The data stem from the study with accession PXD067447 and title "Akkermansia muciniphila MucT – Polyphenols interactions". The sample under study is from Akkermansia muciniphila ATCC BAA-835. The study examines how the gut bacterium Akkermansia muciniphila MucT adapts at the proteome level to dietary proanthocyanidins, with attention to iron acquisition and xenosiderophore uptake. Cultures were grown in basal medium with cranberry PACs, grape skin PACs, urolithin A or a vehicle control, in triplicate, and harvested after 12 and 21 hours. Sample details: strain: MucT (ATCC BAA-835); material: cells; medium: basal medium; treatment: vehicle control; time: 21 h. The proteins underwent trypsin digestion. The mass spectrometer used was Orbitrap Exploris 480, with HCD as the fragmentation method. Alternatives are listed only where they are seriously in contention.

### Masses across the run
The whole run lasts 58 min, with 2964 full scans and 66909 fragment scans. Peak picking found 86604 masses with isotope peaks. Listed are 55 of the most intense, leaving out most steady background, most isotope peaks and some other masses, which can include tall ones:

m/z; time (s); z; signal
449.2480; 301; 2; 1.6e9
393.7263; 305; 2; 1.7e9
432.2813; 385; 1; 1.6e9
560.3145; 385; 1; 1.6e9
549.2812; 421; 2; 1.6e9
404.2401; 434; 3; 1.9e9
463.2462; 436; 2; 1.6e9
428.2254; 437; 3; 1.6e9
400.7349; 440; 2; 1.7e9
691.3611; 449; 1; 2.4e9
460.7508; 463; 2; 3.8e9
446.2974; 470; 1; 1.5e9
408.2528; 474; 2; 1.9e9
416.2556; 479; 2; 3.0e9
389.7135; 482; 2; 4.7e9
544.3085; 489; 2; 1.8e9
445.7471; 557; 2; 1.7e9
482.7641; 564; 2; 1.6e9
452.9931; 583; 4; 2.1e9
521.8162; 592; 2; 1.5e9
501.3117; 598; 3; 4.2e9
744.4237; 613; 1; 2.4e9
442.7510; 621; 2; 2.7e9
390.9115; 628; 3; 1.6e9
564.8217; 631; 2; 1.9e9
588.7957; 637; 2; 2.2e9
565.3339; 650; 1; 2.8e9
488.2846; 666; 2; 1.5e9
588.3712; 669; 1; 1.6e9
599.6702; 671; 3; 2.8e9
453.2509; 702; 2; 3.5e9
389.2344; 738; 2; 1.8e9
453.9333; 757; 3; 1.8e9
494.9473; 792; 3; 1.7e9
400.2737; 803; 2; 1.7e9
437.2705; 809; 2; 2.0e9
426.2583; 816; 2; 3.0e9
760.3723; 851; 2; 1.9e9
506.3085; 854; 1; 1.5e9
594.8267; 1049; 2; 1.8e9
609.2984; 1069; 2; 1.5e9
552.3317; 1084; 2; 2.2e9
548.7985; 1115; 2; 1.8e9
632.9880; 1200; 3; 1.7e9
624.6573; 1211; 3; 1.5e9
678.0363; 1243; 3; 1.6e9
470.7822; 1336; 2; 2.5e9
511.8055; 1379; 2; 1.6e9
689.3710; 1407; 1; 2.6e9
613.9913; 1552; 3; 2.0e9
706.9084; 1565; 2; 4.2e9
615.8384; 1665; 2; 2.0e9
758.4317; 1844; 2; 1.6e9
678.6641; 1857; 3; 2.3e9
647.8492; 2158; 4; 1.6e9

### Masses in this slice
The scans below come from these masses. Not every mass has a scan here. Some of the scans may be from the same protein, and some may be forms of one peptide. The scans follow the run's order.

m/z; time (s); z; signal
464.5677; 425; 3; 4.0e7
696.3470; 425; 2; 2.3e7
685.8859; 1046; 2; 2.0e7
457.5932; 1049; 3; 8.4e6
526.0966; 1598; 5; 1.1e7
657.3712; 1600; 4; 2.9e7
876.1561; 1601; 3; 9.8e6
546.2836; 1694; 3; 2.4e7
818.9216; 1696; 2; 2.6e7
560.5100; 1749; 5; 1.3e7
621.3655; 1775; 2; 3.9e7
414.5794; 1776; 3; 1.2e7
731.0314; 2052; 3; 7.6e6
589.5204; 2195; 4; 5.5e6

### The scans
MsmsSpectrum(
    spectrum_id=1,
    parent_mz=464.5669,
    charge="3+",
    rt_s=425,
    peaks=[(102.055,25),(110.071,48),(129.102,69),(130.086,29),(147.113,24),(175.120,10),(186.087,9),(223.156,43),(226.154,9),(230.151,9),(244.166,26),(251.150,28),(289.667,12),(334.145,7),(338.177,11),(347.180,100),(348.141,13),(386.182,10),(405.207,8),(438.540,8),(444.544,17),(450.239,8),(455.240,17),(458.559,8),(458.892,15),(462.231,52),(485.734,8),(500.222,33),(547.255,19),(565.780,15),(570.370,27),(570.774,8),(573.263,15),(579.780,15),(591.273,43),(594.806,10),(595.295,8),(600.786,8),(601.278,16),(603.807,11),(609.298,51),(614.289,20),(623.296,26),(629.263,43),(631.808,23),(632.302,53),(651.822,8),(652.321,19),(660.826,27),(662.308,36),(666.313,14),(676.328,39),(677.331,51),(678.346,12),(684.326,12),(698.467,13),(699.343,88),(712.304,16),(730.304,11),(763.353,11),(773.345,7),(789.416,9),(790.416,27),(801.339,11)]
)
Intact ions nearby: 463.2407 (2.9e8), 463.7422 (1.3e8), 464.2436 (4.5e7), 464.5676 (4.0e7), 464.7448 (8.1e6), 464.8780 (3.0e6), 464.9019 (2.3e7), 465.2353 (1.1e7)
Annotation:
147.113 y1 +K
289.667 y5++
347.180 y6++ +D
603.807 y10++
660.826 y11++ +N
186.087 b2 +AN
699.343 b6
485.734 b8++ +DR
579.780 b10++ +TS
623.296 b11++ +S
129.102 y1-H2O
130.086 y1-NH3
676.328 y6-NH3
338.177 y6-H2O++
594.806 y10-H2O++
595.295 y10-NH3++
651.822 y11-H2O++
652.321 y11-NH3++
570.774 b10-H2O++
614.289 b11-H2O++
458.559 precursor-H2O+++
458.892 precursor-NH3+++
102.055 E immonium
Putative peptide: ANIREDDRTSSK
Reliability: confident

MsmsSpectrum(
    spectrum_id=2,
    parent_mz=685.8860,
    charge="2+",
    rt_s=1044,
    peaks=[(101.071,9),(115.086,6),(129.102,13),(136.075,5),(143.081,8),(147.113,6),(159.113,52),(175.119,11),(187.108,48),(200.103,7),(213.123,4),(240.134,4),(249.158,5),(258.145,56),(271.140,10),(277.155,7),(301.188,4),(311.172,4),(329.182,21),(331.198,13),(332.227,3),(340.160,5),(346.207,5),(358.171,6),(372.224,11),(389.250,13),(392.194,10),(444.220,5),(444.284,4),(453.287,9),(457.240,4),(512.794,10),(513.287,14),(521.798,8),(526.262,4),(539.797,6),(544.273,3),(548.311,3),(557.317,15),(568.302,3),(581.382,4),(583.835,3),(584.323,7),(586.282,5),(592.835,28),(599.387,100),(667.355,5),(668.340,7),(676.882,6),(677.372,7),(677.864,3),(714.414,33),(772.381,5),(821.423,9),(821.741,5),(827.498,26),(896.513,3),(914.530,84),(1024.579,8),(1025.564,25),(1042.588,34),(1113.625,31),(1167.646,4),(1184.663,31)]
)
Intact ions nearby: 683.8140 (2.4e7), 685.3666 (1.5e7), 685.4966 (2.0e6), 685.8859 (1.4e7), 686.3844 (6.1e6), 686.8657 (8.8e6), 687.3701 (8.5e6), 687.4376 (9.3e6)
Annotation:
147.113 y1 +K
332.227 y3 +GK
389.250 y4 +G
599.387 y6 +PL
714.414 y7 +D
827.498 y8 +I
914.530 y9 +S
1042.588 y10 +Q
521.798 y10++
1113.625 y11 +A
557.317 y11++
1184.663 y12 +A
592.835 y12++
187.108 b2 +SV
258.145 b3 +A
329.182 b4 +A
457.240 b5 +Q
544.273 b6 +S
772.381 b8 +ID
129.102 y1-H2O
372.224 y4-NH3
896.513 y9-H2O
1024.579 y10-H2O
1025.564 y10-NH3
512.794 y10-H2O++
513.287 y10-NH3++
548.311 y11-H2O++
1167.646 y12-NH3
583.835 y12-H2O++
584.323 y12-NH3++
240.134 b3-H2O
311.172 b4-H2O
526.262 b6-H2O
159.113 a2
301.188 a4
676.882 precursor-H2O++
677.372 precursor-NH3++
115.086 int AA-CO
143.081 int AA
200.103 int AQ
271.140 int AAQ
358.171 int AAQS
101.071 Q immonium
Putative peptide: SVAAQSIDPLGGKK
Reliability: confident

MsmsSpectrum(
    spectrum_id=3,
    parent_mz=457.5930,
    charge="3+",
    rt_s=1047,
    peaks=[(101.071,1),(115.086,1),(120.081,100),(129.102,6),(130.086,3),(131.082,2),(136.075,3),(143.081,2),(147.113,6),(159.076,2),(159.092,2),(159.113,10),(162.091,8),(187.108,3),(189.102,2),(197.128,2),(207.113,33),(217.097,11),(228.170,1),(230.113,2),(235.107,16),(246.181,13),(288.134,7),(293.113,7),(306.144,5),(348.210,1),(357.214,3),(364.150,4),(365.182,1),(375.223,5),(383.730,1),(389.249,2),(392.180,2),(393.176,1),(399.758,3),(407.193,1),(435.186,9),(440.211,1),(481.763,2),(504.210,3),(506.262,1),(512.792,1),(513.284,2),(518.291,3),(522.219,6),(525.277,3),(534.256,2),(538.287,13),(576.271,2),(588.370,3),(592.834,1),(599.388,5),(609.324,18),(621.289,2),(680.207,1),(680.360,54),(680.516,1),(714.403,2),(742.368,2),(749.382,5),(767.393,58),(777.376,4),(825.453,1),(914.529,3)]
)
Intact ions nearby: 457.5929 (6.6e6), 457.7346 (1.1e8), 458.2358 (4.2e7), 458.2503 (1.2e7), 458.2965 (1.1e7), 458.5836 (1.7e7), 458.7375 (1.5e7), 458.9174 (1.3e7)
Same neutral mass as scan 2, in a different charge state and at about the same time. The peaks in common include that scan's b2, y1, y4, y6, y9 and y12++.
Annotation:
147.113 y1 +K
389.249 y4 +GGK
599.388 y6 +PL
914.529 y9 +SID
592.834 y12++ +AAQ
187.108 b2 +SV
129.102 y1-H2O
130.086 y1-NH3
512.792 y10-H2O++
513.284 y10-NH3++
440.211 b5-NH3
159.113 a2
101.071 Q immonium
Putative peptide: SVAAQSIDPLGGKK
Reliability: probable
Probable second peptide in the scan: FSAAYEVK/2 at m/z 457.73, with b2 235.107, y2 246.181, b3 306.144, y3 375.223, y4 538.287, y5 609.324, y6 680.360, y7 767.393

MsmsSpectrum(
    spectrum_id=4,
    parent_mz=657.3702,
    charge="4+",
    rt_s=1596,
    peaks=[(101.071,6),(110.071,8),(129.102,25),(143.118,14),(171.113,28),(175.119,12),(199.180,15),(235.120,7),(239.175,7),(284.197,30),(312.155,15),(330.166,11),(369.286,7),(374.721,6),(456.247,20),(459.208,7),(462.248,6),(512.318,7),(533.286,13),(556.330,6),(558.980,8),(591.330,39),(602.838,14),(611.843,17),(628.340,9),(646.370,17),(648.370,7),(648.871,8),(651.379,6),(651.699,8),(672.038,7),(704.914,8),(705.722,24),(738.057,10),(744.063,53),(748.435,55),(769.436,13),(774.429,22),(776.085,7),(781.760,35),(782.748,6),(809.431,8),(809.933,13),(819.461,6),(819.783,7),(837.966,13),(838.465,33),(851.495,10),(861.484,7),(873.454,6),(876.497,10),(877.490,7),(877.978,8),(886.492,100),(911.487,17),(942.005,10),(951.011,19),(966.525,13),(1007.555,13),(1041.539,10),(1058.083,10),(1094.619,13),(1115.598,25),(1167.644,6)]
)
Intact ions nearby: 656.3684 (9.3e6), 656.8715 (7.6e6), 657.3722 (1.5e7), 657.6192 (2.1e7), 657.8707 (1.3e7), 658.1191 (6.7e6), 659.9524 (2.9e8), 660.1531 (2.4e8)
Annotation:
175.119 y1 +R
462.248 y4 +GMV
533.286 y5 +A
646.370 y6 +I
774.429 y7 +Q
911.487 y8 +H
456.247 y8++
1167.644 y10 +QK
648.370 y11++ +K
704.914 y12++ +L
769.436 y13++ +E
837.966 y14++ +H
558.980 y14+++
886.492 y15++ +P
591.330 y15+++
951.011 y16++ +E
1007.555 y17++ +L
672.038 y17+++
1058.083 y18++ +T
705.722 y18+++
1115.598 y19++ +D
744.063 y19+++
781.760 y20+++ +I
819.461 y21+++ +L
838.465 y22+++ +G
171.113 b2 +IG
284.197 b3 +L
877.490 y15-H2O++
877.978 y15-NH3++
942.005 y16-H2O++
143.118 a2
235.120 int PH
312.155 int IDT-H2O
330.166 int IDT
459.208 int DTLE
101.071 Q immonium
110.071 H immonium
648.871 y11++ M+1
Putative peptide: IGLIDTLEPHELKQKHQIAGMVR
Reliability: confident
Probable second peptide in the scan: IRLEPIEDKQPSIYLR/3 at m/z 657.37, with b4 512.318, y5 651.379, y6 748.435, b7 851.495, y7 876.497, b8 966.525, b9 1094.619

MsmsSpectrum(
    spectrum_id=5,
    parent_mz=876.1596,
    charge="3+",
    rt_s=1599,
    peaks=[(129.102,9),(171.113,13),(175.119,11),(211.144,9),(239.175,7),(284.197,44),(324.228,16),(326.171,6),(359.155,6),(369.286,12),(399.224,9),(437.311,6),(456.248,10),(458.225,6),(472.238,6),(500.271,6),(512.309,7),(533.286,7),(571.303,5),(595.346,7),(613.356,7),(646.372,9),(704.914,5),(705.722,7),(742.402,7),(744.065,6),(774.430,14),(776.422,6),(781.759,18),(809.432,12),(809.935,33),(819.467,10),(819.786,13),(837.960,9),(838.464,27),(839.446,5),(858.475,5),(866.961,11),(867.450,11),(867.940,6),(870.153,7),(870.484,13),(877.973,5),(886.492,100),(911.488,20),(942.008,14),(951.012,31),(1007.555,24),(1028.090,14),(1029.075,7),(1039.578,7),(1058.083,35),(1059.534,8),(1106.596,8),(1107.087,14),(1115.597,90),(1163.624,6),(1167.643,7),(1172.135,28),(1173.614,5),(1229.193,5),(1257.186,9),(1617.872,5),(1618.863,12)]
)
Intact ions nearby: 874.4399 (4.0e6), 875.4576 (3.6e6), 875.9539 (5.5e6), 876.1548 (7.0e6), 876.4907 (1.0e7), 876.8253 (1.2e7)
The same neutral mass as scan 4, at another charge and at about the same time. The peaks in common include that scan's y14++, y15++, y16++, y17++, y18++, y19++, y20+++ and y22+++.
Annotation:
175.119 y1 +R
533.286 y5
646.372 y6 +I
774.430 y7 +Q
911.488 y8 +H
456.248 y8++
1039.578 y9 +K
1167.643 y10 +Q
704.914 y12++ +LK
837.960 y14++ +HE
886.492 y15++ +P
951.012 y16++ +E
1007.555 y17++ +L
1058.083 y18++ +T
1115.597 y19++ +D
1172.135 y20++ +I
781.759 y20+++
1257.186 y22++ +GL
838.464 y22+++
171.113 b2 +IG
284.197 b3 +L
512.309 b5 +ID
613.356 b6 +T
877.973 y15-NH3++
942.008 y16-H2O++
1106.596 y19-H2O++
1107.087 y19-NH3++
1163.624 y20-NH3++
595.346 b6-H2O
870.153 precursor-H2O+++
870.484 precursor-NH3+++
399.224 int GLID
Putative peptide: IGLIDTLEPHELKQKHQIAGMVR
Reliability: confident

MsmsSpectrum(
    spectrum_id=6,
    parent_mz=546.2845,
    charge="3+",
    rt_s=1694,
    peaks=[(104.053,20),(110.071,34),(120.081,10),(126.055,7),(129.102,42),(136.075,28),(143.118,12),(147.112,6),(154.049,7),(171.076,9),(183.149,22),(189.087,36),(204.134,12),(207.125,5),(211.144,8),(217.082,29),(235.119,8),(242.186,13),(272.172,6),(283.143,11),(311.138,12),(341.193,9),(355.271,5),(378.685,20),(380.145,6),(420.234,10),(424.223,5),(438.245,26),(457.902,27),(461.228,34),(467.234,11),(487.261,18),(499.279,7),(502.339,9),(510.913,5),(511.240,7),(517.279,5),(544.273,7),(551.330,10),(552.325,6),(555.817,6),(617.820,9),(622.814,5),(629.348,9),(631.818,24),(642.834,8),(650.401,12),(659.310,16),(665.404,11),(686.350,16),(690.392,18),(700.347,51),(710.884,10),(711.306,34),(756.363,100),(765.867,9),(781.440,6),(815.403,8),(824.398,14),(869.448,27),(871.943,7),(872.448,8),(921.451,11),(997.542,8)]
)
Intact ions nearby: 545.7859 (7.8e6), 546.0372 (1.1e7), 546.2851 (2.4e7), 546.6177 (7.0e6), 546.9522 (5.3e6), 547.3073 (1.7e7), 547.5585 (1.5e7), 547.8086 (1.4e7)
Annotation:
272.172 y2 +PR
487.261 y4 +SQ
659.310 y6 +GD
756.363 y7 +P
378.685 y7++
869.448 y8 +L
997.542 y9 +K
499.279 y9++
555.817 y10++ +L
629.348 y11++ +F
710.884 y12++ +Y
217.082 b2 +SE
380.145 b3 +Y
189.087 a2
355.271 int LKL
424.223 int YFL
502.339 int FLKL
120.081 F immonium
136.075 Y immonium
Putative peptide: SEYFLKLPGDSQPR
Reliability: confident

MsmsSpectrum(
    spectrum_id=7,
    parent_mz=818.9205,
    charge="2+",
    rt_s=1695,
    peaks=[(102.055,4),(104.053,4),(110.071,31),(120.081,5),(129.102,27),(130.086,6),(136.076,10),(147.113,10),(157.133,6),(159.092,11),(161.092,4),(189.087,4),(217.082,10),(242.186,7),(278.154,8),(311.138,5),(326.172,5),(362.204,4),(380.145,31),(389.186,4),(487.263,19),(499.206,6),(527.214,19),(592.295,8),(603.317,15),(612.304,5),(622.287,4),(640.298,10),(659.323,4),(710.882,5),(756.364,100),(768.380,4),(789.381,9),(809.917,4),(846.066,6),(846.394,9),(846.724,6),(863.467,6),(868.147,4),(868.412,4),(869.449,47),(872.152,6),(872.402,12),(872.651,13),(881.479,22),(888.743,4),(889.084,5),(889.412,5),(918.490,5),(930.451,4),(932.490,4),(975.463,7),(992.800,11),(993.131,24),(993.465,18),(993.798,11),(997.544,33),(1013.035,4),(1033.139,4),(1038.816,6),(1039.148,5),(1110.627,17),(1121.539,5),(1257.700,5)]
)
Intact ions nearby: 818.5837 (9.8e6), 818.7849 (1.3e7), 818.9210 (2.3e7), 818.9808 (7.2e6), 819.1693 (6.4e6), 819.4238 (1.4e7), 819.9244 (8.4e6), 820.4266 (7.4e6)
Same neutral mass as scan 6, in a different charge state and at about the same time. The peaks in common include that scan's b2, b3, y4, y7, y8, y9 and y12++.
Annotation:
487.263 y4
756.364 y7 +PGD
869.449 y8 +L
997.544 y9 +K
1110.627 y10 +L
1257.700 y11 +F
710.882 y12++ +Y
217.082 b2 +SE
380.145 b3 +Y
527.214 b4 +F
640.298 b5 +L
881.479 b7 +KL
622.287 b5-H2O
863.467 b7-H2O
189.087 a2
612.304 a5
809.917 precursor-H2O++
242.186 int LK
311.138 int YF
102.055 E immonium
120.081 F immonium
136.076 Y immonium
Putative peptide: SEYFLKLPGDSQPR
Reliability: confident

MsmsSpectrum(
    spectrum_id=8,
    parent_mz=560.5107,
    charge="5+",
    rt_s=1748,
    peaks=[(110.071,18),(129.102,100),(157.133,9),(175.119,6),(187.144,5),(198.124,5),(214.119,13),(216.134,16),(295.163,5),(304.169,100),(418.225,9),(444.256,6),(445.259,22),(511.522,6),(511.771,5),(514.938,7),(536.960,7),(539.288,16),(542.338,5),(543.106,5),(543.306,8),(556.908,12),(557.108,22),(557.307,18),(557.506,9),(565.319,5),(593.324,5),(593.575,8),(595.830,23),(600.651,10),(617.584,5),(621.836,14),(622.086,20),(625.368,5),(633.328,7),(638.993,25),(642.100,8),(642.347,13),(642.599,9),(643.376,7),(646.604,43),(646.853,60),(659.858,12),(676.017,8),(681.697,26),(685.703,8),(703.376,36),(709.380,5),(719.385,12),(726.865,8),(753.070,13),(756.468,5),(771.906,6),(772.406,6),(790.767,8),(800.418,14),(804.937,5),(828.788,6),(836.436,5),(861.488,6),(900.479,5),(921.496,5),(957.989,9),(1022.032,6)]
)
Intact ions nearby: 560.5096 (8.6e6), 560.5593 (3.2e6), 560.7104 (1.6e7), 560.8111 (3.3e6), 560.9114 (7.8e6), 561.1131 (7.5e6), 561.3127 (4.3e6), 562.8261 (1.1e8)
Annotation:
175.119 y1 +R
304.169 y4++ +ERF
418.225 y6++ +LD
539.288 y8++ +LE
595.830 y9++ +I
659.858 y10++ +Q
703.376 y11++ +S
771.906 y12++ +H
514.938 y12+++
800.418 y13++ +G
900.479 y15++ +SL
600.651 y15+++
957.989 y16++ +D
638.993 y16+++
1022.032 y17++ +K
681.697 y17+++
719.385 y18+++ +I
753.070 y19+++ +T
790.767 y20+++ +L
828.788 y21+++ +N
543.106 y23^5 +KV
216.134 b2 +SK
643.376 b6
756.468 b7 +I
804.937 b15++
536.960 b15+++
861.488 b16++ +I
295.163 y4-H2O++
198.124 b2-H2O
625.368 b6-H2O
556.908 precursor-H2O^5
557.108 precursor-NH3^5
214.119 int VN
110.071 H immonium
543.306 y23^5 M+1
557.307 precursor-NH3^5 M+1
557.506 precursor-NH3^5 M+2
772.406 y12++ M+1
Putative peptide: SKVNLTIKDSLGHSQILELDERFR
Reliability: confident

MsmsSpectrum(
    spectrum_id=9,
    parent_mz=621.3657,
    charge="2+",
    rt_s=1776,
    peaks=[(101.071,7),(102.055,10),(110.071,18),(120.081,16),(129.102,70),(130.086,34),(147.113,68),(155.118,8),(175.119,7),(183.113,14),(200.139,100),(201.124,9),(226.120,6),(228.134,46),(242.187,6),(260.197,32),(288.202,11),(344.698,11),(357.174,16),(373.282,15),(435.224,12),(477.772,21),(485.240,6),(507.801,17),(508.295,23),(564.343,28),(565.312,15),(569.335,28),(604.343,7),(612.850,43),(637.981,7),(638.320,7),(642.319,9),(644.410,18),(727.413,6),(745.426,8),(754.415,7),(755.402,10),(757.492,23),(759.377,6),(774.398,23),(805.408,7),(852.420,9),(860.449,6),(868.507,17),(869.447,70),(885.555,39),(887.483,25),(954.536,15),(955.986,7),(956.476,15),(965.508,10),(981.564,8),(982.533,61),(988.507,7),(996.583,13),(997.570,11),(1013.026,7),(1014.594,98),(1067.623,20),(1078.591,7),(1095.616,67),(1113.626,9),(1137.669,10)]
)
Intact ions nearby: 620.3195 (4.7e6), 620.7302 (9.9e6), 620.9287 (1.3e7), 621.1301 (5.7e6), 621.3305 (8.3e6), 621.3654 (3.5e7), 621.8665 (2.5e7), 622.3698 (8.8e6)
Annotation:
147.113 y1 +K
260.197 y2 +L
373.282 y3 +I
644.410 y5 +RD
757.492 y6 +I
885.555 y7 +Q
1014.594 y8 +E
507.801 y8++
564.343 y9++ +L
228.134 b2 +NL
357.174 b3 +E
485.240 b4 +Q
754.415 b6 +IR
869.447 b7 +D
435.224 b7++
982.533 b8 +I
1095.616 b9 +L
129.102 y1-H2O
130.086 y1-NH3
242.187 y2-H2O
996.583 y8-H2O
997.570 y8-NH3
852.420 b7-NH3
965.508 b8-NH3
1078.591 b9-NH3
200.139 a2
954.536 a8
1067.623 a9
612.850 precursor-NH3++
101.071 Q immonium
102.055 E immonium
Putative peptide: NLEQIRDILK
Reliability: confident

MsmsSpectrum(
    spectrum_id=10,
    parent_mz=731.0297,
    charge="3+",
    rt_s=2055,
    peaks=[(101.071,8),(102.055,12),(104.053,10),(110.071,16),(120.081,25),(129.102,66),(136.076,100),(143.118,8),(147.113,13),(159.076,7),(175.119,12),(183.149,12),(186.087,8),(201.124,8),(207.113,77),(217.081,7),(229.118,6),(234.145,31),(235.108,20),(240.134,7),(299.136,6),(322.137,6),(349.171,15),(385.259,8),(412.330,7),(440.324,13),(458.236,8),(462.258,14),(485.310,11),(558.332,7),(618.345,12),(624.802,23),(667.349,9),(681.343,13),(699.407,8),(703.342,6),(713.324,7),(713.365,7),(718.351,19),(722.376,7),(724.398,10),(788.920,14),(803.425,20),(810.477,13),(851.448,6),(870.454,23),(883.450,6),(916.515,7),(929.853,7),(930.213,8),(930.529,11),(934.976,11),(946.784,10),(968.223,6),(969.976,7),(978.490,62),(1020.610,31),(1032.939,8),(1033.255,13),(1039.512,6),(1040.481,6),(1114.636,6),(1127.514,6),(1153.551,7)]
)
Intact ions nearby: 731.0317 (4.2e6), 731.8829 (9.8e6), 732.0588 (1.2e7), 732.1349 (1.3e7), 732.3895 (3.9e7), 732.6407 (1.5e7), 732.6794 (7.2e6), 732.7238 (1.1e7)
Annotation:
147.113 y1 +K
234.145 y2 +S
349.171 y3 +D
462.258 y4 +I
618.345 y6 +GV
803.425 y8 +GQ
916.515 y9 +L
724.398 y13++
788.920 y14++ +E
870.454 y15++ +Y
934.976 y16++ +E
978.490 y17++ +S
235.108 b2 +AY
322.137 b3 +S
129.102 y1-H2O
207.113 a2
186.087 int GQ
201.124 int EV-CO
217.081 int SE
229.118 int EV
101.071 Q immonium
102.055 E immonium
120.081 F immonium
136.076 Y immonium
Putative peptide: AYSEYEVREFLGQGVIDSK picked at isotope +1
Reliability: confident

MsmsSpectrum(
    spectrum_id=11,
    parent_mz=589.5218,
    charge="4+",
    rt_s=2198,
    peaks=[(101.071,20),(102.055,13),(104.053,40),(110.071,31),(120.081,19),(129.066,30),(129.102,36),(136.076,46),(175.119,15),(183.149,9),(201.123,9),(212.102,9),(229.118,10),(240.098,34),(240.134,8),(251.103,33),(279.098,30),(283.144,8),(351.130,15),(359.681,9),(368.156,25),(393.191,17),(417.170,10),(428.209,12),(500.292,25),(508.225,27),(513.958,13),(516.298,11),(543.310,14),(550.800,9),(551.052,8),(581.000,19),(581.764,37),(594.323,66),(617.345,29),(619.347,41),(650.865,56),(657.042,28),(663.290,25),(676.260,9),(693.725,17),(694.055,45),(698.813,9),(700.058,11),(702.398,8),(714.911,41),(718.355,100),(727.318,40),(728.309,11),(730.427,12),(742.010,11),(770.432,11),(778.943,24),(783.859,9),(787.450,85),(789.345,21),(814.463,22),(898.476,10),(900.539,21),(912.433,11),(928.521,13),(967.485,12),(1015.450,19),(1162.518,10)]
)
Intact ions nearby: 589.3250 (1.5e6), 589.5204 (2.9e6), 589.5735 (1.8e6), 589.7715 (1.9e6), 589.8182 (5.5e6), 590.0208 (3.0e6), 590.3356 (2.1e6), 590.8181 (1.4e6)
Annotation:
175.119 y1 +R
393.191 y3 +SM
508.225 y4 +D
718.355 y6 +PL
359.681 y6++
428.209 y7++ +H
912.433 y8 +G
1015.450 y9 +C
1162.518 y10 +F
581.764 y10++
663.290 y11++ +Y
698.813 y12++ +A
727.318 y13++ +G
783.859 y14++ +L
742.010 y20+++
676.260 b6
789.345 b7 +L
102.055 E immonium
104.053 M immonium
110.071 H immonium
120.081 F immonium
136.076 Y immonium
Putative peptide: MGDEKDLLGAYFCGHPLDSMR
Reliability: confident
Probable second peptide in the scan: DYIGLTMLPR/2 at m/z 589.82, with b2 279.098, y4 516.298, y5 617.345, y6 730.427, y7 787.450, y8 900.539

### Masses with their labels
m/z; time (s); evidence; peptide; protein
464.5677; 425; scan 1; ANIREDDRTSSK; DNA polymerase III subunit alpha (B2UNA1)
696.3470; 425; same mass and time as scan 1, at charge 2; ANIREDDRTSSK; DNA polymerase III subunit alpha (B2UNA1)
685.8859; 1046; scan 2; SVAAQSIDPLGGKK; DNA polymerase III subunit alpha (B2UNA1)
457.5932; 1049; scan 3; SVAAQSIDPLGGKK; DNA polymerase III subunit alpha (B2UNA1)
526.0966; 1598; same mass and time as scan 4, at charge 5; IGLIDTLEPHELKQKHQIAGMVR; DNA polymerase III subunit alpha (B2UNA1)
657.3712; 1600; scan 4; IGLIDTLEPHELKQKHQIAGMVR; DNA polymerase III subunit alpha (B2UNA1)
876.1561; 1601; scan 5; IGLIDTLEPHELKQKHQIAGMVR; DNA polymerase III subunit alpha (B2UNA1)
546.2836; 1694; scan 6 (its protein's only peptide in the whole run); SEYFLKLPGDSQPR; GYF domain-containing protein (B2UME6) (rests on one peptide)
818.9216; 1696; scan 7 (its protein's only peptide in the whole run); SEYFLKLPGDSQPR; GYF domain-containing protein (B2UME6) (rests on one peptide)
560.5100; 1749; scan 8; SKVNLTIKDSLGHSQILELDERFR; DNA polymerase III subunit alpha (B2UNA1)
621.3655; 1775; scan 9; NLEQIRDILK; DNA polymerase III subunit alpha (B2UNA1)
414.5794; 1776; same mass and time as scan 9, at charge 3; NLEQIRDILK; DNA polymerase III subunit alpha (B2UNA1)
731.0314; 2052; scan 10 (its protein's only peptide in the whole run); AYSEYEVREFLGQGVIDSK picked at isotope +1; GYF domain-containing protein (B2UME6) (rests on one peptide)
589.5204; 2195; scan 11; MGDEKDLLGAYFCGHPLDSMR; DNA polymerase III subunit alpha (B2UNA1)

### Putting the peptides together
- Scans 1, 2, 3, 4, 5, 8, 9 and 11: 6 peptides of DNA polymerase III subunit alpha (Amuc_0374, B2UNA1). These scans cover residues 965-985, 996-1018, 1072-1097, 1121-1130 and 1136-1159 of its 1174 residues.
- Scans 6, 7 and 10: 2 peptides of GYF domain-containing protein (Amuc_0252, B2UME6). These scans cover residues 2-34 of its 281 residues.